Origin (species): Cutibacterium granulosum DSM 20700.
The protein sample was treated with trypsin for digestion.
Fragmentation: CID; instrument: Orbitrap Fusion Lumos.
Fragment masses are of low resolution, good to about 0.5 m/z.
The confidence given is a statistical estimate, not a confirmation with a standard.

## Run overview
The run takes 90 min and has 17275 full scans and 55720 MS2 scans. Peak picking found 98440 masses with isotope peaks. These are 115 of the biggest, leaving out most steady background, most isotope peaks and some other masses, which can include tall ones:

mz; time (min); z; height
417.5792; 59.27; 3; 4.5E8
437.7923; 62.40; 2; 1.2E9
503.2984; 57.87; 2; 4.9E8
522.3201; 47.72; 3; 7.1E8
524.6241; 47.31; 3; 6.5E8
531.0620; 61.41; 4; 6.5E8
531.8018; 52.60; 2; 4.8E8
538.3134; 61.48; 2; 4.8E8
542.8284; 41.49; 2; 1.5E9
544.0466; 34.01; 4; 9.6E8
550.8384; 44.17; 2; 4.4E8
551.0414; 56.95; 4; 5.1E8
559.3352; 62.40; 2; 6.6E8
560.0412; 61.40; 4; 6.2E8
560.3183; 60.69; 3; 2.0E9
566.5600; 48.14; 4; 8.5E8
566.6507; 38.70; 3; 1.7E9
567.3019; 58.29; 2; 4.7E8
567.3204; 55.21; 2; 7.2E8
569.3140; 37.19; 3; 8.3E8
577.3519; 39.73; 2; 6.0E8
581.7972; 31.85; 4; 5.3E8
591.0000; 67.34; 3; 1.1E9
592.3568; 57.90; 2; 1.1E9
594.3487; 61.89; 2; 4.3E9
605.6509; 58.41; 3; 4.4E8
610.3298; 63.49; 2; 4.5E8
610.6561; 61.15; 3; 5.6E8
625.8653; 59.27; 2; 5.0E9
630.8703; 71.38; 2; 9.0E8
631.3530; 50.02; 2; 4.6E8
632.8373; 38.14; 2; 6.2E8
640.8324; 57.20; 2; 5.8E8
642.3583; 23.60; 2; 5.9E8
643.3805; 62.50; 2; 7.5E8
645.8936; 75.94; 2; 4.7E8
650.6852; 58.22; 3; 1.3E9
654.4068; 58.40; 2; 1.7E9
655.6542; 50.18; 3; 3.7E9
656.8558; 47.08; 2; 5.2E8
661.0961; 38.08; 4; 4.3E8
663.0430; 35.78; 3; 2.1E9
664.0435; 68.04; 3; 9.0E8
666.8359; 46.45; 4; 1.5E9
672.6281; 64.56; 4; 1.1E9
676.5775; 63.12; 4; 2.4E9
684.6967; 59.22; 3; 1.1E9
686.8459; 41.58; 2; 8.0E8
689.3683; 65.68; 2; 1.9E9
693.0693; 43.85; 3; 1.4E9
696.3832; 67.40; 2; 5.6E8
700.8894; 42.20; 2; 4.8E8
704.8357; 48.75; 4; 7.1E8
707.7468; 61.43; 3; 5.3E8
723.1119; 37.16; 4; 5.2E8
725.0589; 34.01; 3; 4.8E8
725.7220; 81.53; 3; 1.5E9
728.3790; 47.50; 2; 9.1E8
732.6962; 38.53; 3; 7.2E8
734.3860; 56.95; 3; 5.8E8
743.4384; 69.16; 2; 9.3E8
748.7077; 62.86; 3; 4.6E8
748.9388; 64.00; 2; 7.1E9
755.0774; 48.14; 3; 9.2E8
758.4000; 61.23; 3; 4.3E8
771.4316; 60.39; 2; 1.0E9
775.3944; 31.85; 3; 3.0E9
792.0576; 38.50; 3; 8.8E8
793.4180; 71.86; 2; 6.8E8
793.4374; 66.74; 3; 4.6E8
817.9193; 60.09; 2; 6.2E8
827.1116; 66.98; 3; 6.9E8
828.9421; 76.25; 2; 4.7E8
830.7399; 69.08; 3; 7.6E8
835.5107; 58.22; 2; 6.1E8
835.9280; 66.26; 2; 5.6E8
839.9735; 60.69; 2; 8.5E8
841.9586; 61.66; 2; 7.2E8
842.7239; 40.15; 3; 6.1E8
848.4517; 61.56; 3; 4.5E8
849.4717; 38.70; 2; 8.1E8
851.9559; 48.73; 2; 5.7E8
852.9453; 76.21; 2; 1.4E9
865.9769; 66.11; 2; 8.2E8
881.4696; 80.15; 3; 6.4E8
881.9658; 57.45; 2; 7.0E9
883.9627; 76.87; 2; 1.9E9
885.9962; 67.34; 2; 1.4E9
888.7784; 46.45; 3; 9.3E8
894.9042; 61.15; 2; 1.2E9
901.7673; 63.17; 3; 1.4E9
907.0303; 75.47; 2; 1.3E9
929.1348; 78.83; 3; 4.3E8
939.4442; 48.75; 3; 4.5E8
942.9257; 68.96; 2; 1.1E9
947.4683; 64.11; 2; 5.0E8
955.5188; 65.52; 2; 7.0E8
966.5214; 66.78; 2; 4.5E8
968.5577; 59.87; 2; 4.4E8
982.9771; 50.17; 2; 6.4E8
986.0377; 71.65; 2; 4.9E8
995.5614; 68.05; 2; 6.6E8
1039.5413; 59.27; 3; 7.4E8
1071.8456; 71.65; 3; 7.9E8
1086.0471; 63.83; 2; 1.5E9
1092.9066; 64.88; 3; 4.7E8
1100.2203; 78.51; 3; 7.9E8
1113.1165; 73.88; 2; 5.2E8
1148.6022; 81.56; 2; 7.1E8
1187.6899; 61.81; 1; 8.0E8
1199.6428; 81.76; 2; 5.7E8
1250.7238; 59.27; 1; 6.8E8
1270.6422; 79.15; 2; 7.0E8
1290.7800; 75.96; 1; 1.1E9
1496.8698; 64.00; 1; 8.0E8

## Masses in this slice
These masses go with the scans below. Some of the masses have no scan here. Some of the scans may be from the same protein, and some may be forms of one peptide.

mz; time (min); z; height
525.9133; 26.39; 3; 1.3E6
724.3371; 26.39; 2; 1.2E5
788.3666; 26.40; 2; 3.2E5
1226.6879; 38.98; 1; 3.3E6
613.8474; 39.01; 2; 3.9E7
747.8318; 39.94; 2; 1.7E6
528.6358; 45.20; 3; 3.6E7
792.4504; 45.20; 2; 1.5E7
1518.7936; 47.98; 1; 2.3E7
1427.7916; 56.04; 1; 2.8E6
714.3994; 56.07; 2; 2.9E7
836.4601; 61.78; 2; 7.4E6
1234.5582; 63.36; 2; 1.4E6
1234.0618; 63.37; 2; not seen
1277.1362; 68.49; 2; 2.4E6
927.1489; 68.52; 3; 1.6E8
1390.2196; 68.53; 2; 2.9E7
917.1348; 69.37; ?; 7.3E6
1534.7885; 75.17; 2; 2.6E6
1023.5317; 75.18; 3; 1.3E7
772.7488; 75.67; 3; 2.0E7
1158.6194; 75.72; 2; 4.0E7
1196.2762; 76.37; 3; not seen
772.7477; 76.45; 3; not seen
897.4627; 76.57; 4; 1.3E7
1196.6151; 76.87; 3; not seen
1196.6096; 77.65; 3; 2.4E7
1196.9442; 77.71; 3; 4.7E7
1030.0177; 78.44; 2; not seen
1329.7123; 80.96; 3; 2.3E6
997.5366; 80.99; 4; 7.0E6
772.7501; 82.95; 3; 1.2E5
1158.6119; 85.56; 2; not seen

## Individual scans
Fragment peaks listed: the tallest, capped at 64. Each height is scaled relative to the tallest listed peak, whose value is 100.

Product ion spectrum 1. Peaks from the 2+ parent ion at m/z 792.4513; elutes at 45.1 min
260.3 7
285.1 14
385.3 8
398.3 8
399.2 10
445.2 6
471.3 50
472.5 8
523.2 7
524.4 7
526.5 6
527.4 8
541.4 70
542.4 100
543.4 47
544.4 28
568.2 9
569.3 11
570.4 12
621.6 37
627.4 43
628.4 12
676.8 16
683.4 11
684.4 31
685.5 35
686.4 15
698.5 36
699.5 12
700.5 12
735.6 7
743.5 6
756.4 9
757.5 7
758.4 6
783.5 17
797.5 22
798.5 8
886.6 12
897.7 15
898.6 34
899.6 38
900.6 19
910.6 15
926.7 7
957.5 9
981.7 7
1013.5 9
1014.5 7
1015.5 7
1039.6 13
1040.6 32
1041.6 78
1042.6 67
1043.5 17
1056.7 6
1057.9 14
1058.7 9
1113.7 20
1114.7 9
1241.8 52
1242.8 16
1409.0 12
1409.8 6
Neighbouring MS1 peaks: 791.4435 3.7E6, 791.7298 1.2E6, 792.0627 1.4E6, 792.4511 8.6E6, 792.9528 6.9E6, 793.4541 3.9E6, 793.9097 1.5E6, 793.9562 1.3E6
Matched peaks: y12 at 1241.8 | y4 at 471.3 | y6 at 627.4 | y12^2 at 621.6 | y7 at 698.5 | y13^2 at 685.5 | y8 at 797.5 | b11 at 1113.7 | precursor-H2O^2 at 783.5 | y12 M+1 at 1242.8 | y9 at 910.6 | y7 M+1 at 699.5 | y6 M+1 at 628.4 | y5 at 570.4 | b8 at 886.6 | y8^2 at 399.2 | b11 M+1 at 1114.7 | b9 at 957.5 | y8 M+1 at 798.5 | y4 M+1 at 472.5 | y10 at 981.7 | b10 at 1014.5 | b14 at 1409.8
Ranked matches:
1. DVQPYALVAGVPAKR (99%)
From: Acetylglucosamine-1-phosphate uridylyltransferase (H641_03647, U1FDF3)

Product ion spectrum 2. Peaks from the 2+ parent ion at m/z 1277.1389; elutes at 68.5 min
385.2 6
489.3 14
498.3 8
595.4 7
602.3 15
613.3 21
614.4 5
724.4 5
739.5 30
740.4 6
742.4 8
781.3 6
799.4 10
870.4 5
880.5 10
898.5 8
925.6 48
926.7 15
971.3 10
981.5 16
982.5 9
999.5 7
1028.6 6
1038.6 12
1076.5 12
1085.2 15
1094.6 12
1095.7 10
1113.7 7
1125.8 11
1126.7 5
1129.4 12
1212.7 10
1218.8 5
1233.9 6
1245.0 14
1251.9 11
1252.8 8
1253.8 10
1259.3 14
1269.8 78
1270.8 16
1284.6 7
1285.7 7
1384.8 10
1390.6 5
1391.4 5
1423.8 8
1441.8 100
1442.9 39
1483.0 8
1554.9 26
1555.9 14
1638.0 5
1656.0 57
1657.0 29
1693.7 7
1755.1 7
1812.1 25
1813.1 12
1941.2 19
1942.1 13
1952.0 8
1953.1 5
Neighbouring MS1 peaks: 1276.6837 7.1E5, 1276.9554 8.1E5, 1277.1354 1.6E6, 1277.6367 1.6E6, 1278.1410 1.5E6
Matched peaks: y13 at 1441.8 | y11 at 1269.8 | y15 at 1656.0 | y7 at 925.6 | y13 M+1 at 1442.9 | y6 at 739.5 | y15 M+1 at 1657.0 | y14 at 1554.9 | y17 at 1812.1 | b6 at 613.3 | y18 at 1941.2 | b10-H2O at 981.5 | y11 M+1 at 1270.8 | y5 at 602.3 | y20^2 at 1085.2 | y7 M+1 at 926.7 | y4 at 489.3 | y14 M+1 at 1555.9 | y18 M+1 at 1942.1 | b11-H2O at 1094.6 | y8 at 1038.6 | y17 M+1 at 1813.1 | y9 at 1125.8 | y18^2 at 971.3 | y10 at 1212.7 | b8 at 799.4 | b11-H2O M+1 at 1095.7 | y12 at 1384.8 | b9-H2O at 880.5 | b10-H2O M+1 at 982.5 | b19 at 1952.0 | b9 at 898.5 | b5 at 498.3 | b7 at 742.4 | y13-H2O at 1423.8 | b6-H2O at 595.4 | y16 at 1755.1 | b13 M+1 at 1285.7 | b10 at 999.5 | b13 at 1284.6 | y6 M+1 at 740.4 | b8-H2O at 781.3 | y19^2 at 1028.6 | b6 M+1 at 614.4 | y15-H2O at 1638.0 | b7-H2O at 724.4 | y9 M+1 at 1126.7 | a9 at 870.4 | b19 M+1 at 1953.1
Ranked matches:
1. PTADLDEGVTIGDGSSIWHLSQVR (99%)
From: Acetylglucosamine-1-phosphate uridylyltransferase (H641_03647, U1FDF3)

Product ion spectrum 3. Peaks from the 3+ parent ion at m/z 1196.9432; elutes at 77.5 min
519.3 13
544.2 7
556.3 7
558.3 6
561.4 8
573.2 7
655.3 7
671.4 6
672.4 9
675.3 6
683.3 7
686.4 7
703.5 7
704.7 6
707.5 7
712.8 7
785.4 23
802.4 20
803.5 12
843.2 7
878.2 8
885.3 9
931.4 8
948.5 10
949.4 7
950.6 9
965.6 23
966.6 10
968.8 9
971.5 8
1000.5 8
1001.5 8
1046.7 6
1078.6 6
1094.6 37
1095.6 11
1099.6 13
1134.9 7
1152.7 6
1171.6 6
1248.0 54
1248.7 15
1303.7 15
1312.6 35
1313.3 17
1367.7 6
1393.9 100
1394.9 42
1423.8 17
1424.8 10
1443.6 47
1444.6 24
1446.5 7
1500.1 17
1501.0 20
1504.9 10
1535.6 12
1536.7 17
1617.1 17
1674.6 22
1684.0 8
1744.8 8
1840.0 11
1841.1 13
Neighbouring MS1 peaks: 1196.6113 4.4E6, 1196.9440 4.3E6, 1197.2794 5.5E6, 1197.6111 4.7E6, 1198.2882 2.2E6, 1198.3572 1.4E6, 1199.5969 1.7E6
Matched peaks: y25^2 at 1393.9 | y23^2 at 1248.0 | y26^2 at 1443.6 | b9 at 1094.6 | y24^2 at 1312.6 | b7-NH3 at 785.4 | b8 at 965.6 | b7 at 802.4 | y29^2 at 1617.1 | y13 at 1423.8 | y27^2 at 1500.1 | y17 M+1 at 1841.1 | y9 at 1099.6 | b4 at 519.3 | y28^2 at 1535.6 | b7 M+1 at 803.5 | b9 M+1 at 1095.6 | y17 at 1840.0 | b8 M+1 at 966.6 | b8-NH3 at 948.5 | b13 at 1504.9 | y13 M+1 at 1424.8 | y8 at 1000.5 | y15 at 1684.0 | b8-NH3 M+1 at 949.4 | b6-NH3 at 686.4 | b6 at 703.5 | y4 at 556.3 | b5-NH3 at 573.2 | y29^3 at 1078.6 | y5 at 671.4
Ranked matches:
1. IQNYALVYEPAELEDGVFIGPAVVLTN[Deamidated]DHFPR isolated at M+1 (25%)
From: Acetylglucosamine-1-phosphate uridylyltransferase (H641_03647, U1FDF3), if the peptide is right

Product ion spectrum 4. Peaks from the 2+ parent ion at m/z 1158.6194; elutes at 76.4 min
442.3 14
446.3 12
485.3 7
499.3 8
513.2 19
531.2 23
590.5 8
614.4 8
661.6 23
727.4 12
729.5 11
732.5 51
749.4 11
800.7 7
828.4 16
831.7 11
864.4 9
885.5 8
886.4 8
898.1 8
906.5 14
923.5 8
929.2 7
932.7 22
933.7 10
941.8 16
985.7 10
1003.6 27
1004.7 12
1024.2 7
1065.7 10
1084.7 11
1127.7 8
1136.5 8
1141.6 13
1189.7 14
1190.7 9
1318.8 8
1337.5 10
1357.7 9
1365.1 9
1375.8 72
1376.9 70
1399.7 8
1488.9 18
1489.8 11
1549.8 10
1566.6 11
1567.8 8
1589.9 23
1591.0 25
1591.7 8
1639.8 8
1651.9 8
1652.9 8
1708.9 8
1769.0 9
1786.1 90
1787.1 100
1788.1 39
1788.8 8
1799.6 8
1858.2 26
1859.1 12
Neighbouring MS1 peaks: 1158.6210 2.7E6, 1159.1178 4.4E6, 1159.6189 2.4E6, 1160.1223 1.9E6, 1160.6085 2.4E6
Matched peaks: y18 M+1 at 1787.1 | y18 at 1786.1 | y14 at 1375.8 | y14 M+1 at 1376.9 | y8 at 732.5 | y11 at 1003.6 | y16 M+1 at 1591.0 | b5 at 531.2 | y7 at 661.6 | y16 at 1589.9 | y10 at 932.7 | b5-H2O at 513.2 | y15 at 1488.9 | b8 at 828.4 | b9 at 941.8 | b4-H2O at 442.3 | y12 at 1189.7 | y4 at 446.3 | b7 at 727.4 | y11 M+1 at 1004.7 | y9 at 831.7 | y15 M+1 at 1489.8 | y10 M+1 at 933.7 | y20^2 or y11-H2O at 985.7 | y21^2 at 1065.7 | y18-NH3 at 1769.0 | y14-H2O at 1357.7 | y12 M+1 at 1190.7 | b11 at 1127.7 | b17-H2O at 1708.9 | b9-H2O at 923.5 | y13 at 1318.8 | y6 at 590.5 | a8 at 800.7 | y19^2 at 929.2
Ranked matches:
1. SVC[Carbamidomethyl]IAPVTIGEWATVAAGSVVTK (99%)
From: Acetylglucosamine-1-phosphate uridylyltransferase (H641_03647, U1FDF3)

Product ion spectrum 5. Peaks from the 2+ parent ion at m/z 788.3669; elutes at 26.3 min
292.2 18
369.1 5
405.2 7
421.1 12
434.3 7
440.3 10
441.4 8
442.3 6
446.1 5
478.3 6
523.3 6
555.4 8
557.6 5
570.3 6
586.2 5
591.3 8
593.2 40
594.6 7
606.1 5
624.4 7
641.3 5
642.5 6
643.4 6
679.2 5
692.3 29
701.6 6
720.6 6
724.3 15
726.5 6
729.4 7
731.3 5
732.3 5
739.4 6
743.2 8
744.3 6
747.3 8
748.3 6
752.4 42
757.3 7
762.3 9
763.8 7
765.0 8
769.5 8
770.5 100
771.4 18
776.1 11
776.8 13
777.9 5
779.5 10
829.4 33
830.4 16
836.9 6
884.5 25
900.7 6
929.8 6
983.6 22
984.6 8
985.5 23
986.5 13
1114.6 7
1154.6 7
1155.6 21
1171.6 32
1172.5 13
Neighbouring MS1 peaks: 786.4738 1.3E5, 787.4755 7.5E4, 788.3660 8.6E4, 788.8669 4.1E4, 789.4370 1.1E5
Matched peaks: y5 at 593.2 | y7 at 829.4 | y11 at 1171.6 | y6 at 692.3 | b9 at 884.5 | y9 at 985.5 | b10 at 983.6 | b12 at 1155.6 | b3 at 292.2 | y7 M+1 at 830.4 | y11 M+1 at 1172.5 | y9 M+1 at 986.5 | y3 at 421.1 | precursor-H2O^2 at 779.5 | b8 at 747.3 | b6 at 591.3 | b10 M+1 at 984.6 | y11-NH3 at 1154.6 | a5 at 434.3 | b4 at 405.2 | b8-H2O at 729.4 | y10 at 1114.6
Ranked matches:
1. GAYIGEGVHVGDNC[Carbamidomethyl]K (99%)
From: Acetylglucosamine-1-phosphate uridylyltransferase (H641_03647, U1FDF3)

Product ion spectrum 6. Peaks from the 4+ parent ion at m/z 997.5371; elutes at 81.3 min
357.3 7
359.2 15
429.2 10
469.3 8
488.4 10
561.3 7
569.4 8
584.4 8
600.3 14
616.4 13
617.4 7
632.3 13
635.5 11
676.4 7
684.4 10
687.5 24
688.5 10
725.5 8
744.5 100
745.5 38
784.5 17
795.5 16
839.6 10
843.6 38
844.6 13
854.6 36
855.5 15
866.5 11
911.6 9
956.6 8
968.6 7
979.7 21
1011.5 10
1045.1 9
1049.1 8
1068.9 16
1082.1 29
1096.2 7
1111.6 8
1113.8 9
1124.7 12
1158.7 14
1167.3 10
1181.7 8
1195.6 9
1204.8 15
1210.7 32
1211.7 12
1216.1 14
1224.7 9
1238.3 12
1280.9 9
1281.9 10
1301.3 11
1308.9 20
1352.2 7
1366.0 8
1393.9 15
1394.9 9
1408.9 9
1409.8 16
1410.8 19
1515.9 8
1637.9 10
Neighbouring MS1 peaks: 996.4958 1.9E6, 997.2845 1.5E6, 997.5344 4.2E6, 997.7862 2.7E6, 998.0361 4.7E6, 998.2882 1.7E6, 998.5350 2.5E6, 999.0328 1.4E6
Matched peaks: y7 at 744.5 | y8 at 843.6 | y7 M+1 at 745.5 | b9 at 854.6 | y6 at 687.5 | y33^3 at 1068.9 | b16 at 1409.8 | b38^3 at 1204.8 | b9 M+1 at 855.5 | b26^2 at 1216.1 | y8 M+1 at 844.6 | y5 at 616.4 | y6 M+1 at 688.5 | b37^3 at 1167.3 | y4 at 488.4 | b7 at 684.4 | y32^3 at 1045.1 | b10 at 911.6 | y9 at 956.6 | y20^2 at 1049.1 | b32^2 at 1515.9 | b11 at 968.6 | y5 M+1 at 617.4
Ranked matches:
1. AAIEEGIVAGGGSALIHASANLADKLGLEGDELVGAQIVEK isolated at M+1 (90%)

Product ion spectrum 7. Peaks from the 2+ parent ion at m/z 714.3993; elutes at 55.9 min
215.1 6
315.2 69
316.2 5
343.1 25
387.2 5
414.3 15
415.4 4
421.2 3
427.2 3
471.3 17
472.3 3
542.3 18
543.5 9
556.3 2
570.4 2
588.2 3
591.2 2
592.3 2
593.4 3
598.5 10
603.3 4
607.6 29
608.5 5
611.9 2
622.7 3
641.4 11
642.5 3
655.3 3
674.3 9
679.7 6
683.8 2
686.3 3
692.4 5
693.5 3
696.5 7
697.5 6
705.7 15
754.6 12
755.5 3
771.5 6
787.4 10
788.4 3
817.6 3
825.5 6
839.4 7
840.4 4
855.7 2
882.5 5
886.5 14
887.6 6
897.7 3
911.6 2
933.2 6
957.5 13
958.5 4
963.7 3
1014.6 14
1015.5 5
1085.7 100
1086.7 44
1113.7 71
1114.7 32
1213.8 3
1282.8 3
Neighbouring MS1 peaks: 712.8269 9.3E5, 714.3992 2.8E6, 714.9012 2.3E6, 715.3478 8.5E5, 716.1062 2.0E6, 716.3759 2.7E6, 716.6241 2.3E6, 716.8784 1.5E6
Against scan 1, this peptide measures about 156.10 Da lighter. Recurring here: that scan's b8, b9, b10 and b11. Shifted by that mass: scan 1's y4 to 315.2 (y3 here), y5 to 414.3 (y4 here), y6 to 471.3 (y5 here), y7 to 542.3 (y6 here), y8 to 641.4 (y7 here).
Matched peaks: y11 at 1085.7 | b11 at 1113.7 | y3 at 315.2 | y11 M+1 at 1086.7 | b11 M+1 at 1114.7 | y12^2 at 607.6 | b3 at 343.1 | y6 at 542.3 | y5 at 471.3 | y4 at 414.3 | precursor-H2O^2 at 705.7 | b10 at 1014.6 | b8 at 886.5 | b9 at 957.5 | y8 at 754.6 | y7 at 641.4 | b7 at 787.4 | b6 at 674.3 | b8 M+1 at 887.6 | b2 at 215.1 | y9 at 825.5 | b10 M+1 at 1015.5 | b9 M+1 at 958.5 | b5 at 603.3 | y4 M+1 at 415.4 | y8 M+1 at 755.5 | y12 at 1213.8 | y7 M+1 at 642.5 | b7 M+1 at 788.4 | y5 M+1 at 472.3
Ranked matches:
1. DVQPYALVAGVPAK (99%)
From: Acetylglucosamine-1-phosphate uridylyltransferase (H641_03647, U1FDF3)

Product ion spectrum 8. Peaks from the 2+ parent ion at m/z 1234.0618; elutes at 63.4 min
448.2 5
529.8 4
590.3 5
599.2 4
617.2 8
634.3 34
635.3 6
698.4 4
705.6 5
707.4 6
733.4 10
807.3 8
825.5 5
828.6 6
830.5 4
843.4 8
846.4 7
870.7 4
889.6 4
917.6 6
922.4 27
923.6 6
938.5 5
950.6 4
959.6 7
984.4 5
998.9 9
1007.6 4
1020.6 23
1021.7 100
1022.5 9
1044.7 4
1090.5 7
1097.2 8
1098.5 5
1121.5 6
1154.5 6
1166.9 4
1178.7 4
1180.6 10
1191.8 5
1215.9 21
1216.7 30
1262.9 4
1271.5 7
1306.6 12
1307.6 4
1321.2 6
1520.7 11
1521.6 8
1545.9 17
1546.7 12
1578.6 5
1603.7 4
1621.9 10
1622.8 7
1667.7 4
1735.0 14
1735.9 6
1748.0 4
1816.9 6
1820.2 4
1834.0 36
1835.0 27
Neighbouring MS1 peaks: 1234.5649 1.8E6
Matched peaks: b17 at 1834.0 | y6 at 634.3 | b8 at 922.4 | b17 M+1 at 1835.0 | y15 at 1545.9 | b16 at 1735.0 | y15 M+1 at 1546.7 | b12 at 1306.6 | b14 at 1520.7 | b15 at 1621.9 | y7 at 733.4 | b7 at 807.3 | y6-NH3 at 617.2 | b14 M+1 at 1521.6 | b15 M+1 at 1622.8 | y8 at 846.4 | b10 at 1090.5 | b17-NH3 at 1816.9 | b8 M+1 at 923.6 | b16 M+1 at 1735.9 | y6 M+1 at 635.3 | y4 at 448.2 | b12 M+1 at 1307.6 | b15-H2O at 1603.7
Ranked matches:
1. TGDRFTEDPATDTLTLVGEGEEN (99%)
From: Acetylglucosamine-1-phosphate uridylyltransferase (H641_03647, U1FDF3)

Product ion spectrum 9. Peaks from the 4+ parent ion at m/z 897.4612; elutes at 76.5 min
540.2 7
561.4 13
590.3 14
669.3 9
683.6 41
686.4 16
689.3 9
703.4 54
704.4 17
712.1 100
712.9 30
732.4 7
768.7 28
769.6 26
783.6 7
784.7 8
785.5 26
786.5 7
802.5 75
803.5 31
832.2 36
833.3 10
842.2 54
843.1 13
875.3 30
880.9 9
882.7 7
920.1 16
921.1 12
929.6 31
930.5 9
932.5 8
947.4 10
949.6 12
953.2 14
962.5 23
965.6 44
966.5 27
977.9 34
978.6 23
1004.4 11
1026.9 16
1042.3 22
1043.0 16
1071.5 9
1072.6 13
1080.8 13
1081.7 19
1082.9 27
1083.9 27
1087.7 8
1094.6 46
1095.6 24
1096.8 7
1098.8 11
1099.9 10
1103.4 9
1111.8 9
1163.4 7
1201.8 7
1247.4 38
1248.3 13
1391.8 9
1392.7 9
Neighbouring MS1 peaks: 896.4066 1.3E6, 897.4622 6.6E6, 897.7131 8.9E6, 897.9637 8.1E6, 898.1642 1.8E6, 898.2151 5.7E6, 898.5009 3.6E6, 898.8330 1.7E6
Matched peaks: y13^2 at 712.1 | b7 at 802.5 | b6 at 703.4 | y15^2 at 842.2 | b9 at 1094.6 | b8 at 965.6 | y12^2 at 683.6 | y23^2 at 1247.4 | y23^3 at 832.2 | y18^2 at 977.9 | y25^3 at 929.6 | b7 M+1 at 803.5 | y14^2 at 768.7 | b8 M+1 at 966.5 | y6 or b7-NH3 at 785.5 | b9 M+1 at 1095.6 | y26^3 at 962.5 | y19^2 at 1042.3 | b6 M+1 at 704.4 | b6-NH3 at 686.4 | y17^2 at 920.1 | b5 at 590.3 | b17^2 at 953.2 | y20^2 at 1098.8 | b20^2 at 1111.8 | b12 at 1391.8 | y16-H2O^2 at 882.7 | y21^2 at 1163.4
Ranked matches:
1. IQNYALVYEPAELEDGVFIGPAVVLTNDHFPR (99%)
From: Acetylglucosamine-1-phosphate uridylyltransferase (H641_03647, U1FDF3)

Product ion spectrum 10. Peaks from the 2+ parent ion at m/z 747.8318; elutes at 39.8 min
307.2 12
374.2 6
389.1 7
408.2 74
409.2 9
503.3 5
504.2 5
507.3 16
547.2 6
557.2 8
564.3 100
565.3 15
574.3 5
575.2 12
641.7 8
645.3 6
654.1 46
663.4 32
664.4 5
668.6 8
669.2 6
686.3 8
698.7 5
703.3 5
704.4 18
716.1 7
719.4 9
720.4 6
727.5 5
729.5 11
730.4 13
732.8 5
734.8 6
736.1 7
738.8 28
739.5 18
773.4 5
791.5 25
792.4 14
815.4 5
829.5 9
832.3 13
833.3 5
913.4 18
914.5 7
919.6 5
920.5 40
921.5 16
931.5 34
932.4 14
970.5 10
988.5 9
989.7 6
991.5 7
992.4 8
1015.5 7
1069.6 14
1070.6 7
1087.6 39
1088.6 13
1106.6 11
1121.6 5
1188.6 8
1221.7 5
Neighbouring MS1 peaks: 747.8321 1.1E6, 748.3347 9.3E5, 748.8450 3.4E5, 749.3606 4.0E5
Matched peaks: y5 at 564.3 | y3 at 408.2 | y8 at 920.5 | b10 at 1087.6 | b8 at 931.5 | y6 at 663.4 | precursor-H2O^2 at 738.8 | y7 at 791.5 | b6 or y12^2 at 704.4 | b8-H2O at 913.4 | y8 M+1 at 921.5 | y4 at 507.3 | y5 M+1 at 565.3 | y7 M+1 at 792.4 | b8 M+1 at 932.4 | b7 at 832.3 | b5 at 575.2 | y2 at 307.2 | y9 at 1106.6 | b9-H2O at 970.5 | y3 M+1 at 409.2 | b9 at 988.5 | b5-H2O at 557.2 | b6-H2O at 686.3 | b11 at 1188.6 | b4 at 389.1 | y10 at 1221.7 | b7-NH3 at 815.4 | b7 M+1 at 833.3 | y7-H2O at 773.4 | y6 M+1 at 664.4
Ranked matches:
1. SADDWEQVGVTC[Carbamidomethyl]K (99%)
From: Acetylglucosamine-1-phosphate uridylyltransferase (H641_03647, U1FDF3)

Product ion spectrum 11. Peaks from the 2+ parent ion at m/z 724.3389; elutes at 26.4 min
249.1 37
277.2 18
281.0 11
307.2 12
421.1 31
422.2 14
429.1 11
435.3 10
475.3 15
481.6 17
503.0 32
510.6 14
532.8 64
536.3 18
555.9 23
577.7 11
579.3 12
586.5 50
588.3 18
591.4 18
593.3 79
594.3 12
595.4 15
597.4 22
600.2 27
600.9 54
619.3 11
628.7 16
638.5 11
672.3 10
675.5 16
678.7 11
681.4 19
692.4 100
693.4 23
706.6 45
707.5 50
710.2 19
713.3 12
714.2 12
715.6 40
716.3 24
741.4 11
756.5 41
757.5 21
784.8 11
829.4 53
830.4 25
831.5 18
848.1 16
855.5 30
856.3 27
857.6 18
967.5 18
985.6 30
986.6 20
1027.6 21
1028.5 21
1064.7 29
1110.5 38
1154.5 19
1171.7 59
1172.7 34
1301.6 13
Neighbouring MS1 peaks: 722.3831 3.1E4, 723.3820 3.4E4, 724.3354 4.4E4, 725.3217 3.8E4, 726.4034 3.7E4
Compared with scan 5, the neutral mass is about 128.06 Da lighter. The two peak together, so the shorter may have broken off the longer in the ion source. Recurring here: scan 5's y3, y5, y6, y7, y9 and y11. Shifted by that mass: that scan's b4 to 277.2 (b2 here), b8 to 619.3 (b6 here), b9 to 756.5 (b7 here), b10 to 855.5 (b8 here), b12 to 1027.6 (b10 here).
Matched peaks: y6 at 692.4 | y5 at 593.3 | y11 at 1171.7 | y7 at 829.4 | y11^2 at 586.5 | b7 at 756.5 | precursor-H2O^2 at 715.6 | a2 at 249.1 | y11 M+1 at 1172.7 | y3 at 421.1 | y9 at 985.6 | b8 at 855.5 | y7 M+1 at 830.4 | y6 M+1 at 693.4 | b7 M+1 at 757.5 | b10 at 1027.6 | y9 M+1 at 986.6 | y11-NH3 at 1154.5 | y4 at 536.3 | b2 at 277.2 | a6 at 591.4 | y9-H2O at 967.5 | b12 at 1301.6 | y5 M+1 at 594.3 | y2 at 307.2 | b6 at 619.3 | a4 at 435.3
Ranked matches:
1. YIGEGVHVGDNC[Carbamidomethyl]K (99%)
From: Acetylglucosamine-1-phosphate uridylyltransferase (H641_03647, U1FDF3)

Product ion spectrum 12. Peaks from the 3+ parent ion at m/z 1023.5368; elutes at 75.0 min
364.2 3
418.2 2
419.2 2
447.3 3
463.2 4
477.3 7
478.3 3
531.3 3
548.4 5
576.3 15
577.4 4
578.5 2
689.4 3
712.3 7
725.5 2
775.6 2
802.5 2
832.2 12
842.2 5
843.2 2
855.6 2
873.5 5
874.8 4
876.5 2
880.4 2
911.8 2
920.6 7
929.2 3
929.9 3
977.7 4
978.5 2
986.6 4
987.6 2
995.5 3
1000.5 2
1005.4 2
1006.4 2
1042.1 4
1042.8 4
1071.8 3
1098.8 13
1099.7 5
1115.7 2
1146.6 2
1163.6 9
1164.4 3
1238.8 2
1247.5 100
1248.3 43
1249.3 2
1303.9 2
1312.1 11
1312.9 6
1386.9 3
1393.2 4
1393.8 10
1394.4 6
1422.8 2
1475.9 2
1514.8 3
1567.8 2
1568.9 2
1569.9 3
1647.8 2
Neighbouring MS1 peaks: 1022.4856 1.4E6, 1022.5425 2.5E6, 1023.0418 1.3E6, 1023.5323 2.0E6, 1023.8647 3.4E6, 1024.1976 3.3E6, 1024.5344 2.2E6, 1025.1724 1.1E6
Against scan 9, the neutral mass is about 518.23 Da lighter. Recurring here: scan 9's y15^2, y19^2, y21^2, y23^2 and y23^3. Shifted by that mass: scan 9's b8 to 447.3 (b4 here), b9 to 576.3 (b5 here), b12 to 873.5 (b8 here).
Matched peaks: y23^2 at 1247.5 | b5 at 576.3 | y20^2 or y9 at 1098.8 | y23^3 at 832.2 | y24^2 at 1312.1 | y21^2 at 1163.6 | b8 at 873.5 | a5 at 548.4 | y15^2 at 842.2 | b5 M+1 at 577.4 | y25^2 at 1393.2 | b9 at 986.6 | y19^2 at 1042.1 | b4 at 447.3 | b13 at 1386.9 | b9 M+1 at 987.6
Ranked matches:
1. ALVYEPAELEDGVFIGPAVVLTNDHFPR (90%)
From: Acetylglucosamine-1-phosphate uridylyltransferase (H641_03647, U1FDF3)

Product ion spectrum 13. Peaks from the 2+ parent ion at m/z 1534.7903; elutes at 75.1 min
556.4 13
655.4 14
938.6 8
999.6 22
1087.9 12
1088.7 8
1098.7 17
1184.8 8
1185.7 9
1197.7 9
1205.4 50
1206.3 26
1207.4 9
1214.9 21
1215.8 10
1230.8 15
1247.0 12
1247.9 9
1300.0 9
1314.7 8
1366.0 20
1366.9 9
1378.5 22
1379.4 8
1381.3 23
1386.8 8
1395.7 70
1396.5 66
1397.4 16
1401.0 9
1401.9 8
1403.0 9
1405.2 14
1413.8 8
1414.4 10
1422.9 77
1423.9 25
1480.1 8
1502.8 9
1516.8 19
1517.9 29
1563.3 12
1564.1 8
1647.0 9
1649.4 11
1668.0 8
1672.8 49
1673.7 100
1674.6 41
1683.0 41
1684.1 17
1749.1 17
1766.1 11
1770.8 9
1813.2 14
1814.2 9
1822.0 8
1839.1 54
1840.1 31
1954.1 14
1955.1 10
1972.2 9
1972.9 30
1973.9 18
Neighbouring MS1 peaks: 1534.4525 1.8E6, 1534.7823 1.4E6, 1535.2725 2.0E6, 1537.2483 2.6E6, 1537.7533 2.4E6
Matched peaks: y13 at 1422.9 | y17 at 1839.1 | y15 at 1683.0 | y17 M+1 at 1840.1 | y14-H2O at 1517.9 | y13 M+1 at 1423.9 | y8 at 999.6 | y12 at 1366.0 | y9 at 1098.7 | y15 M+1 at 1684.1 | b11 at 1230.8 | b6-H2O at 655.4 | y18 at 1954.1 | y4 at 556.4 | y18 M+1 at 1955.1 | b15 at 1647.0 | y12 M+1 at 1366.9 | y10 at 1197.7 | b13 at 1386.8 | y17-NH3 at 1822.0
Ranked matches:
1. ALVYEPAELEDGVFIGPAVVLTNDHFPR (90%)
From: Acetylglucosamine-1-phosphate uridylyltransferase (H641_03647, U1FDF3)

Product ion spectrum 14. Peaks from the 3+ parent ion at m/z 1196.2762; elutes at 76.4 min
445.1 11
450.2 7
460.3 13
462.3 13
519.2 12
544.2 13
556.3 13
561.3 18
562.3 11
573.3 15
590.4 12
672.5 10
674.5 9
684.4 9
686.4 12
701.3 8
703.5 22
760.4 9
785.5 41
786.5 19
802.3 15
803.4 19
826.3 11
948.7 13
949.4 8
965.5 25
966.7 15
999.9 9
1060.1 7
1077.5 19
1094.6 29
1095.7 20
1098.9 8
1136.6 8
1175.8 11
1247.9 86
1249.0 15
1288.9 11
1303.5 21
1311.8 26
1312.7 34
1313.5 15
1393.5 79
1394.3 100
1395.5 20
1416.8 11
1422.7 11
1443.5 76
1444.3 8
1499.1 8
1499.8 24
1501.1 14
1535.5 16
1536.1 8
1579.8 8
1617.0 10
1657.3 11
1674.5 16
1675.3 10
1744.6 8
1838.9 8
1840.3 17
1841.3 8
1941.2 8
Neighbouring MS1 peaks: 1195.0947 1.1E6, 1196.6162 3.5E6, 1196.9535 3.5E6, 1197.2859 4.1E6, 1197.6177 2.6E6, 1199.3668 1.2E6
The same neutral mass as scan 9, in a different charge state and at about the same time. Shared peaks include scan 9's b5, b6, b7, b8, b9 and y20^2.
Matched peaks: y25^2 at 1393.5 | y6 at 785.5 | b9 at 1094.6 | y24^2 at 1311.8 | b8 at 965.5 | b6 at 703.5 | b9 M+1 at 1095.7 | b9-NH3 at 1077.5 | y6 M+1 at 786.5 | b7 at 802.3 | b8 M+1 at 966.7 | b5-NH3 at 573.3 | y4 at 556.3 | b8-NH3 at 948.7 | b4 at 519.2 | b5 at 590.4 | b6-NH3 at 686.4 | y13 at 1422.7 | y20^2 at 1098.9 | y27^2 at 1499.1 | y14 at 1536.1 | y17 at 1838.9
Ranked matches:
1. IQNYALVYEPAELEDGVFIGPAVVLTNDHFPR (90%)
From: Acetylglucosamine-1-phosphate uridylyltransferase (H641_03647, U1FDF3)

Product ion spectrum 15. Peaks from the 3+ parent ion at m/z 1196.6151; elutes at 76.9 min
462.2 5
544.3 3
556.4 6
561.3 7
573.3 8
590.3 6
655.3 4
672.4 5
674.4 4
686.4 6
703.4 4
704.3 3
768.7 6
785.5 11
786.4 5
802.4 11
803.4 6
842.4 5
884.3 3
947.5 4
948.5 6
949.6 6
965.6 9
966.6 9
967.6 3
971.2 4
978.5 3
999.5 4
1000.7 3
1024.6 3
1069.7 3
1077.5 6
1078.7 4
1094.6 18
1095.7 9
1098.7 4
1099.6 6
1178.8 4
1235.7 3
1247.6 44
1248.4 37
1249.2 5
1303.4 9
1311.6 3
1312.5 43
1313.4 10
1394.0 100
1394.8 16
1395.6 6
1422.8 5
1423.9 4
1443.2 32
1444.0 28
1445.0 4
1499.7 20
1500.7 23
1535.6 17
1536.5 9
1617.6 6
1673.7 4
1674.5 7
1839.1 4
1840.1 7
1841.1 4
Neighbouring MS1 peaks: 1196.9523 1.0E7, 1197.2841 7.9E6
Relative to scan 9, the neutral mass is about 1.01 Da heavier. The peaks in common include scan 9's b5, b6, b7, b8, b9 and y23^2.
Matched peaks: y25^2 at 1394.0 | y23^2 at 1247.6 | y24^2 at 1312.5 | y26^2 at 1443.2 | y27^2 at 1499.7 | b9 at 1094.6 | y28^2 at 1535.6 | b7-NH3 at 785.5 | b7 at 802.4 | b9 M+1 at 1095.7 | y24-H2O^2 at 1303.4 | b8 at 965.6 | b5-NH3 at 573.3 | y17 at 1840.1 | y4 at 556.4 | b6-NH3 at 686.4 | b9-NH3 at 1077.5 | b5 at 590.3 | b7 M+1 at 803.4 | b8-NH3 at 948.5 | y9 at 1099.6 | b9-NH3 M+1 at 1078.7 | b8-H2O at 947.5 | b6 at 703.4 | y17 M+1 at 1841.1
Ranked matches:
1. IQNYALVYEPAELEDGVFIGPAVVLTN[Deamidated]DHFPR (90%)
From: Acetylglucosamine-1-phosphate uridylyltransferase (H641_03647, U1FDF3)

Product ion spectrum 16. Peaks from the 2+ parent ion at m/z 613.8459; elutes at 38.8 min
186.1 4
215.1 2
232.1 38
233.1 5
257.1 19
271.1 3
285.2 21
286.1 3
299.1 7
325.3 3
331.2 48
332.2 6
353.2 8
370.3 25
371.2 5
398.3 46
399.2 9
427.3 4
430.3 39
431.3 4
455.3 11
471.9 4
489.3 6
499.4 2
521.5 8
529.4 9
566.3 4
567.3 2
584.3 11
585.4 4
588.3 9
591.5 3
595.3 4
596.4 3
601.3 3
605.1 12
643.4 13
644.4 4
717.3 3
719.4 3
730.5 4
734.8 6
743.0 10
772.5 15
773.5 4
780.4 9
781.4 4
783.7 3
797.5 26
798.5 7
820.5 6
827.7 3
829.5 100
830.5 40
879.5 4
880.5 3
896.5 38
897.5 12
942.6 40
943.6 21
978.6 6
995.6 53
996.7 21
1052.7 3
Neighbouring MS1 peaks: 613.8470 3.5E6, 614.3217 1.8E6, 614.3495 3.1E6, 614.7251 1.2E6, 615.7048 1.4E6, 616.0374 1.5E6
Matched peaks: y8 at 829.5 | b11 at 995.6 | y3 at 331.2 | b5 at 398.3 | y9 at 942.6 | y8 M+1 at 830.5 | y4 at 430.3 | b10 at 896.5 | y2 at 232.1 | b9 at 797.5 | a5 at 370.3 | b4 at 285.2 | b11 M+1 at 996.7 | y9 M+1 at 943.6 | a4 at 257.1 | y7 at 772.5 | y6 at 643.4 | b10 M+1 at 897.5 | precursor-H2O^2 at 605.1 | b7 at 584.3 | b6 at 455.3 | b5 M+1 at 399.2 | y5 at 529.4 | b9-NH3 at 780.4 | y10^2 at 521.5 | b9 M+1 at 798.5 | b11-NH3 at 978.6 | b10-NH3 at 879.5 | y4 M+1 at 431.3 | y7 M+1 at 773.5 | b9-NH3 M+1 at 781.4 | a6 at 427.3 | y9^2 at 471.9 | b3 at 186.1 | b7-H2O at 566.3 | y6 M+1 at 644.4 | b12 at 1052.7 | b10-NH3 M+1 at 880.5 | y2-NH3 at 215.1
Ranked matches:
1. GGAVLGENVVVGR (99%)
From: Acetylglucosamine-1-phosphate uridylyltransferase (H641_03647, U1FDF3)

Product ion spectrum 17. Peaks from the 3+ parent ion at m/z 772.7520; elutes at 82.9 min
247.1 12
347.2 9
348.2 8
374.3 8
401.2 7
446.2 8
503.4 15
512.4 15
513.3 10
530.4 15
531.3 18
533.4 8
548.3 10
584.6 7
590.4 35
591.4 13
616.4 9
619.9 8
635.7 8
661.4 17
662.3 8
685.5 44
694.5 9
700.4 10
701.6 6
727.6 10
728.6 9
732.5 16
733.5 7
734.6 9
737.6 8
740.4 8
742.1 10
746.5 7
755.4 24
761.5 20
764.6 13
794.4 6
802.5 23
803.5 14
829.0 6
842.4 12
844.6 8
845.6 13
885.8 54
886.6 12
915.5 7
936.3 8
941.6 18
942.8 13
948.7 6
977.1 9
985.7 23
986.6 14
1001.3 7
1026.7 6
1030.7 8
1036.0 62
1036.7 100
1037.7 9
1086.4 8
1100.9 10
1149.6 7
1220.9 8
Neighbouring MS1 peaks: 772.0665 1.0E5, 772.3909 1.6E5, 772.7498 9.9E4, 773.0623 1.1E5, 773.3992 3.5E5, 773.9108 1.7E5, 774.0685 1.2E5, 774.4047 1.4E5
Same neutral mass as scan 4, in a different charge state, but 6 min later. The peaks in common include scan 4's b5, b9, y4, y6, y7 and y8.
Matched peaks: y6 at 590.4 | y20^2 or b20^2 at 985.7 | b5 at 531.3 | b9 at 941.6 | y7 at 661.4 | y8 at 732.5 | y6 M+1 at 591.4 | b9 M+1 at 942.8 | b14-H2O^2 at 734.6 | y3 at 347.2 | y4 at 446.2 | y7 M+1 at 662.3 | b19^2 at 936.3 | y5 at 533.4 | y8 M+1 at 733.5 | y10-NH3 at 915.5
Ranked matches:
1. SVC[Carbamidomethyl]IAPVTIGEWATVAAGSVVTK (90%)
From: Acetylglucosamine-1-phosphate uridylyltransferase (H641_03647, U1FDF3)

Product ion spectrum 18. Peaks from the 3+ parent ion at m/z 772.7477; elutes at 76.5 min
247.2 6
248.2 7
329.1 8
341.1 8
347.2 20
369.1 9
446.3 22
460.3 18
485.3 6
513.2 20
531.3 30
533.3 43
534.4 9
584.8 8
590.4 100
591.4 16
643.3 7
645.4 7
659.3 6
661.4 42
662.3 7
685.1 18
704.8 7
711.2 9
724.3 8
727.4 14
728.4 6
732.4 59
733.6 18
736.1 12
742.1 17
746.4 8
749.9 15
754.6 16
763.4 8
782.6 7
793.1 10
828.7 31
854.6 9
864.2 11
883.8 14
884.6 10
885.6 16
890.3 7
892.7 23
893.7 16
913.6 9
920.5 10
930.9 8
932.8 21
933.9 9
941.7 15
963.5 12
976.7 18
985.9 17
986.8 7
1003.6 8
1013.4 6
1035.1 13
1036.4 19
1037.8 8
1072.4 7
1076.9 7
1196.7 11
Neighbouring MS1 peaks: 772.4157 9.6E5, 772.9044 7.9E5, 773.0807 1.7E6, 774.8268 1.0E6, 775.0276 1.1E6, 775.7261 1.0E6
The same neutral mass as scan 4, in a different charge state and at about the same time. Recurring here: scan 4's b7, b9, y4, y6, y7, y8, y10 and y11.
Matched peaks: y6 at 590.4 | y8 at 732.4 | y5 at 533.3 | y7 at 661.4 | b16^2 or b8 at 828.7 | b5 at 531.3 | b18^2 at 892.7 | y4 at 446.3 | y10 at 932.8 | y3 or b3 at 347.2 | b4 at 460.3 | y8 M+1 at 733.6 | b20-H2O^2 or y20-H2O^2 at 976.7 | y20^2 or b20^2 at 985.9 | y6 M+1 at 591.4 | b9 at 941.7 | b7 at 727.4 | b18-H2O^2 at 883.8 | b21^2 at 1035.1 | y15-H2O^2 at 736.1 | b17^2 at 864.2 | b15^2 at 793.1 | a9 at 913.6 | y10 M+1 at 933.9 | y5 M+1 at 534.4 | y11 at 1003.6 | y7 M+1 at 662.3 | y2 at 248.2 | b7 M+1 at 728.4
Ranked matches:
1. SVC[Carbamidomethyl]IAPVTIGEWATVAAGSVVTK (99%)
From: Acetylglucosamine-1-phosphate uridylyltransferase (H641_03647, U1FDF3)

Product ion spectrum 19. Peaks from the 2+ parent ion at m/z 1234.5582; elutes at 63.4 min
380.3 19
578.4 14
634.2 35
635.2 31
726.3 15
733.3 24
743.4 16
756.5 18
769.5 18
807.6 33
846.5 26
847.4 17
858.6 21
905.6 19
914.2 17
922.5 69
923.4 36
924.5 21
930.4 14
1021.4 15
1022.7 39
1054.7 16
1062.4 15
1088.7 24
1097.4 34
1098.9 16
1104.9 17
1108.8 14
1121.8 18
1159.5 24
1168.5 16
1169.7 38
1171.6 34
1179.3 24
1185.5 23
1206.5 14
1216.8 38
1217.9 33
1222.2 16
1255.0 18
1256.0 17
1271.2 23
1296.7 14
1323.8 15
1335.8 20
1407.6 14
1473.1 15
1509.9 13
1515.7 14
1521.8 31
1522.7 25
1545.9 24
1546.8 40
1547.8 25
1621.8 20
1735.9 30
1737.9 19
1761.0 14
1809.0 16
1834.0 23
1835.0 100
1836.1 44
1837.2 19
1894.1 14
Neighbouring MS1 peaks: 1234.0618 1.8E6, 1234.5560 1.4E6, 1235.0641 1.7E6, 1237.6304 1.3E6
Matched peaks: none made
Ranked matches: no reliable match

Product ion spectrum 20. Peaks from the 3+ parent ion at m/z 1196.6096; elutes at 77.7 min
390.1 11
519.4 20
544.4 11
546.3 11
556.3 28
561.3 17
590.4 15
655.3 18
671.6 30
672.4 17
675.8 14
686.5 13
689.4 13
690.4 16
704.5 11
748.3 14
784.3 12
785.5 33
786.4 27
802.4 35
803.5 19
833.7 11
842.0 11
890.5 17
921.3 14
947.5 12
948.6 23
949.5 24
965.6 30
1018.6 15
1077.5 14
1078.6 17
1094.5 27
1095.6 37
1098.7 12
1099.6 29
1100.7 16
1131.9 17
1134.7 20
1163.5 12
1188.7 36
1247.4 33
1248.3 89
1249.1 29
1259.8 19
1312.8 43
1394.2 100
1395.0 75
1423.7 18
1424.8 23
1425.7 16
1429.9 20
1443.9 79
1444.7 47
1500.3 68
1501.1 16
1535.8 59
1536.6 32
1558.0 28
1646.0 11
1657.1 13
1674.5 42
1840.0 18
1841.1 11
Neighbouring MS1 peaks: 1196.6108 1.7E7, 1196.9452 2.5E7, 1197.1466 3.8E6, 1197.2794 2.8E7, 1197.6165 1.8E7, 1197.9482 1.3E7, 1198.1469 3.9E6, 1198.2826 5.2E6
Same precursor as scan 15. The peaks in common include that scan's b5, b7, b8, b9, y4, y9, y17 and y23^2.
Matched peaks: b7 at 802.4 | y23^2 at 1247.4 | b7-NH3 at 785.5 | b8 at 965.6 | y9 at 1099.6 | y4 at 556.3 | y6 at 786.4 | b9 at 1094.5 | b4 at 519.4 | b7 M+1 at 803.5 | y13 at 1423.7 | y17 at 1840.0 | y29^3 at 1078.6 | y9 M+1 at 1100.7 | b5 at 590.4 | b9-NH3 at 1077.5 | b8-H2O at 947.5 | y21^2 at 1163.5 | y17 M+1 at 1841.1
Ranked matches:
1. IQNYALVYEPAELEDGVFIGPAVVLTN[Deamidated]DHFPR (80%)
From: Acetylglucosamine-1-phosphate uridylyltransferase (H641_03647, U1FDF3), if the peptide is right

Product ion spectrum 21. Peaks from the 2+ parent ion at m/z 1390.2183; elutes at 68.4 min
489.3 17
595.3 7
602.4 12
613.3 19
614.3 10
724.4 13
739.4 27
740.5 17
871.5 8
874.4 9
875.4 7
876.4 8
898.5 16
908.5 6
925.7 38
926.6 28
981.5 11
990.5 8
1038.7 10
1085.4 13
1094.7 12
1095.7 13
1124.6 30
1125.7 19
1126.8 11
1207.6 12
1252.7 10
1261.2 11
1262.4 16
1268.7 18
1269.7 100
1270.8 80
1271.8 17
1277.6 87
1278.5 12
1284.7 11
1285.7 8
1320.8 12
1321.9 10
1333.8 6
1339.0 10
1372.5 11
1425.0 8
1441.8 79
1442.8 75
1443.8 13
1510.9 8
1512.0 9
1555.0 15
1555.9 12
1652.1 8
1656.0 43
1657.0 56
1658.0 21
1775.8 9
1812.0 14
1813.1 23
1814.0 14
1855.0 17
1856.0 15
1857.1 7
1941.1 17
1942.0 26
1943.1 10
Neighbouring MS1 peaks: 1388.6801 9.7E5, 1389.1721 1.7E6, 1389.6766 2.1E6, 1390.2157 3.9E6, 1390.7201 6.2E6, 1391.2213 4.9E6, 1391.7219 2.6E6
Against scan 2, the neutral mass is about 226.16 Da heavier. The peaks in common include scan 2's y9, y11, y13, y14, y15, y17, y18 and y20^2. Moved by the same mass: scan 2's b5 to 724.4 (b7 here), b9 to 1124.6 (b11 here), b13 to 1510.9 (b15 here).
Matched peaks: y11 at 1269.7 | y11 M+1 at 1270.8 | y13 at 1441.8 | y13 M+1 at 1442.8 | y15 at 1656.0 | y7 at 925.7 | b11 at 1124.6 | y7 M+1 at 926.6 | y6 at 739.4 | y9 at 1125.7 | b19 at 1855.0 | y4 at 489.3 | y18 at 1941.1 | y6 M+1 at 740.5 | b19 M+1 at 1856.0 | y14 at 1555.0 | y17 at 1812.0 | b7 at 724.4 | y20^2 at 1085.4 | y5 at 602.4 | b12-H2O at 1207.6 | b13-H2O at 1320.8 | y14 M+1 at 1555.9 | y9 M+1 at 1126.8 | y8 at 1038.7 | b13-H2O M+1 at 1321.9 | y11-NH3 at 1252.7 | b15 M+1 at 1512.0 | b15 at 1510.9 | y25^2 at 1333.8 | y7-NH3 at 908.5
Ranked matches:
1. IIPTADLDEGVTIGDGSSIWHLSQVR (99%)
From: Acetylglucosamine-1-phosphate uridylyltransferase (H641_03647, U1FDF3)

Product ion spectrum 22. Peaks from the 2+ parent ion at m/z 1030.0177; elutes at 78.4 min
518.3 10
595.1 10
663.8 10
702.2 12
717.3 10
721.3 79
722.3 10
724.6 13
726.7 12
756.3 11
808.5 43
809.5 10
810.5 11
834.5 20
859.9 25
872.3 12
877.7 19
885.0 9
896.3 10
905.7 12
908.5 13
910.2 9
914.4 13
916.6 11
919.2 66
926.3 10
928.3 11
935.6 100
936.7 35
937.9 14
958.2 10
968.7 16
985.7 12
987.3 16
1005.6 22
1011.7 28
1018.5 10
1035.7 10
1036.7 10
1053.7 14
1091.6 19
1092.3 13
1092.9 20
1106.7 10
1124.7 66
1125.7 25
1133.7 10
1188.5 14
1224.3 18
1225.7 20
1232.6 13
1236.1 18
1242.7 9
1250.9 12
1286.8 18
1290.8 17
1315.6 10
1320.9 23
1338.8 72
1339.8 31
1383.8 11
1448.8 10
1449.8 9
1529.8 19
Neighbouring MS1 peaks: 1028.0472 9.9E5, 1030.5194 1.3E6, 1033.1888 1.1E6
Relative to scan 21, the neutral mass is about 720.40 Da lighter. Shared peaks include scan 21's b7 and b11. Shifted by that mass: that scan's y13 to 721.3 (y7 here), y14 to 834.5 (y8 here), y15 to 935.6 (y9 here), y17 to 1091.6 (y11 here).
Matched peaks: y9 at 935.6 | y7 at 721.3 | b13 at 1338.8 | b11 at 1124.7 | y9 M+1 at 936.7 | b13 M+1 at 1339.8 | b11 M+1 at 1125.7 | b13-H2O at 1320.9 | b12 at 1225.7 | y8 at 834.5 | y11 at 1091.6 | b9 at 968.7 | b7 at 724.6 | b11-H2O at 1106.7 | y14 at 1448.8 | y7 M+1 at 722.3 | y14 M+1 at 1449.8
Ranked matches:
1. IIPTADLDEGVTIGDGSSIW (90%)
From: Acetylglucosamine-1-phosphate uridylyltransferase (H641_03647, U1FDF3)

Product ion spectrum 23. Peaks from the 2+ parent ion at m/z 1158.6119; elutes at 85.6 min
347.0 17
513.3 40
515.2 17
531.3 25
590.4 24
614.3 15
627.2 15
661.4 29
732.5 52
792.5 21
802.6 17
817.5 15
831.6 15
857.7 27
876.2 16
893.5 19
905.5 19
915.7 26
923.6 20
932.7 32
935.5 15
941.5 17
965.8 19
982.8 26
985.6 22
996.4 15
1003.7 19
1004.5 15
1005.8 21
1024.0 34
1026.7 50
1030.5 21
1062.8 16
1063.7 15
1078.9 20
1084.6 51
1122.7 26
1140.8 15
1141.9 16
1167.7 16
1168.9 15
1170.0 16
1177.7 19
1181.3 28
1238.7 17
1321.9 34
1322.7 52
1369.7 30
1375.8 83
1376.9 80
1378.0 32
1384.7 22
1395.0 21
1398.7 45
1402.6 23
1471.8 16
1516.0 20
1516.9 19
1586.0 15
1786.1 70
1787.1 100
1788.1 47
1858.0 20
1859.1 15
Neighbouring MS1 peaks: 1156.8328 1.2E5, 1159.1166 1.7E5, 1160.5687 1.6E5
The same neutral mass as scan 18, in a different charge state, but 9 min later. The peaks in common include scan 18's b5, b9, y6, y7, y8, y10 and y11.
Matched peaks: y14 at 1375.8 | y14 M+1 at 1376.9 | y18 at 1786.1 | y8 at 732.5 | b5-H2O at 513.3 | y10 at 932.7 | y7 at 661.4 | b5 at 531.3 | y6 at 590.4 | y11-H2O or y20^2 at 985.6 | b13 at 1384.7 | b9-H2O at 923.6 | y11 at 1003.7 | y18^2 at 893.5 | b3 at 347.0 | b9 at 941.5 | y15-NH3 at 1471.8 | y11 M+1 at 1004.5 | y9 at 831.6
Ranked matches:
1. SVC[Carbamidomethyl]IAPVTIGEWATVAAGSVVTK (90%)
From: Acetylglucosamine-1-phosphate uridylyltransferase (H641_03647, U1FDF3)

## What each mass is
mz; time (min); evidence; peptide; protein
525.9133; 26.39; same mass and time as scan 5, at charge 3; GAYIGEGVHVGDNC[Carbamidomethyl]K; Acetylglucosamine-1-phosphate uridylyltransferase (U1FDF3)
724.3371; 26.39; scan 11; YIGEGVHVGDNC[Carbamidomethyl]K; Acetylglucosamine-1-phosphate uridylyltransferase (U1FDF3)
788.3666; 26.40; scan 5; GAYIGEGVHVGDNC[Carbamidomethyl]K; Acetylglucosamine-1-phosphate uridylyltransferase (U1FDF3)
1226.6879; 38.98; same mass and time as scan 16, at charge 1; GGAVLGENVVVGR; Acetylglucosamine-1-phosphate uridylyltransferase (U1FDF3)
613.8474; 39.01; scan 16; GGAVLGENVVVGR; Acetylglucosamine-1-phosphate uridylyltransferase (U1FDF3)
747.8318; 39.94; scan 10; SADDWEQVGVTC[Carbamidomethyl]K; Acetylglucosamine-1-phosphate uridylyltransferase (U1FDF3)
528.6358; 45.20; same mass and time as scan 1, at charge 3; DVQPYALVAGVPAKR; Acetylglucosamine-1-phosphate uridylyltransferase (U1FDF3)
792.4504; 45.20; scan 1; DVQPYALVAGVPAKR; Acetylglucosamine-1-phosphate uridylyltransferase (U1FDF3)
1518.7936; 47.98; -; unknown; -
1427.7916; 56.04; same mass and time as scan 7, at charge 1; DVQPYALVAGVPAK; Acetylglucosamine-1-phosphate uridylyltransferase (U1FDF3)
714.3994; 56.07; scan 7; DVQPYALVAGVPAK; Acetylglucosamine-1-phosphate uridylyltransferase (U1FDF3)
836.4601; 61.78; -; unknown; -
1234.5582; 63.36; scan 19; unknown; -
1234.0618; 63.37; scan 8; TGDRFTEDPATDTLTLVGEGEEN; Acetylglucosamine-1-phosphate uridylyltransferase (U1FDF3)
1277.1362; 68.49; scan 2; PTADLDEGVTIGDGSSIWHLSQVR; Acetylglucosamine-1-phosphate uridylyltransferase (U1FDF3)
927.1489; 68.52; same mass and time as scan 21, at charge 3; IIPTADLDEGVTIGDGSSIWHLSQVR; Acetylglucosamine-1-phosphate uridylyltransferase (U1FDF3)
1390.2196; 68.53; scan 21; IIPTADLDEGVTIGDGSSIWHLSQVR; Acetylglucosamine-1-phosphate uridylyltransferase (U1FDF3)
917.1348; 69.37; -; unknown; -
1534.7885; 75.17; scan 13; ALVYEPAELEDGVFIGPAVVLTNDHFPR; Acetylglucosamine-1-phosphate uridylyltransferase (U1FDF3)
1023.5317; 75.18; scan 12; ALVYEPAELEDGVFIGPAVVLTNDHFPR; Acetylglucosamine-1-phosphate uridylyltransferase (U1FDF3)
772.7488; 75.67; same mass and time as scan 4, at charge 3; SVC[Carbamidomethyl]IAPVTIGEWATVAAGSVVTK; Acetylglucosamine-1-phosphate uridylyltransferase (U1FDF3)
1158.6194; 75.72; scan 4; SVC[Carbamidomethyl]IAPVTIGEWATVAAGSVVTK; Acetylglucosamine-1-phosphate uridylyltransferase (U1FDF3)
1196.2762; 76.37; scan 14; IQNYALVYEPAELEDGVFIGPAVVLTNDHFPR; Acetylglucosamine-1-phosphate uridylyltransferase (U1FDF3)
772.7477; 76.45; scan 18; SVC[Carbamidomethyl]IAPVTIGEWATVAAGSVVTK; Acetylglucosamine-1-phosphate uridylyltransferase (U1FDF3)
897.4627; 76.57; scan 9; IQNYALVYEPAELEDGVFIGPAVVLTNDHFPR; Acetylglucosamine-1-phosphate uridylyltransferase (U1FDF3)
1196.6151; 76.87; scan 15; IQNYALVYEPAELEDGVFIGPAVVLTN[Deamidated]DHFPR; Acetylglucosamine-1-phosphate uridylyltransferase (U1FDF3)
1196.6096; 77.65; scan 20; IQNYALVYEPAELEDGVFIGPAVVLTN[Deamidated]DHFPR (uncertain); Acetylglucosamine-1-phosphate uridylyltransferase (U1FDF3), if the peptide is right
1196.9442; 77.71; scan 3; IQNYALVYEPAELEDGVFIGPAVVLTN[Deamidated]DHFPR isolated at M+1 (only a guess); Acetylglucosamine-1-phosphate uridylyltransferase (U1FDF3), if the peptide is right
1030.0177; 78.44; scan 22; IIPTADLDEGVTIGDGSSIW; Acetylglucosamine-1-phosphate uridylyltransferase (U1FDF3)
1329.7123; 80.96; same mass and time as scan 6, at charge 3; AAIEEGIVAGGGSALIHASANLADKLGLEGDELVGAQIVEK isolated at M+1; -
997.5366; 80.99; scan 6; AAIEEGIVAGGGSALIHASANLADKLGLEGDELVGAQIVEK isolated at M+1; -
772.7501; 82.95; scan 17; SVC[Carbamidomethyl]IAPVTIGEWATVAAGSVVTK; Acetylglucosamine-1-phosphate uridylyltransferase (U1FDF3)
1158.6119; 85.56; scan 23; SVC[Carbamidomethyl]IAPVTIGEWATVAAGSVVTK; Acetylglucosamine-1-phosphate uridylyltransferase (U1FDF3)

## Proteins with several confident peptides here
- Scans 1, 2, 4, 5, 7, 8, 9, 10, 11, 12, 13, 14, 15, 16, 17, 18, 21, 22 and 23: 13 peptides of Acetylglucosamine-1-phosphate uridylyltransferase (H641_03647, U1FDF3). These scans cover residues 6-91, 101-113, 122-159 and 183-205 of its 205 residues. Scans 3 and 20 may belong here too.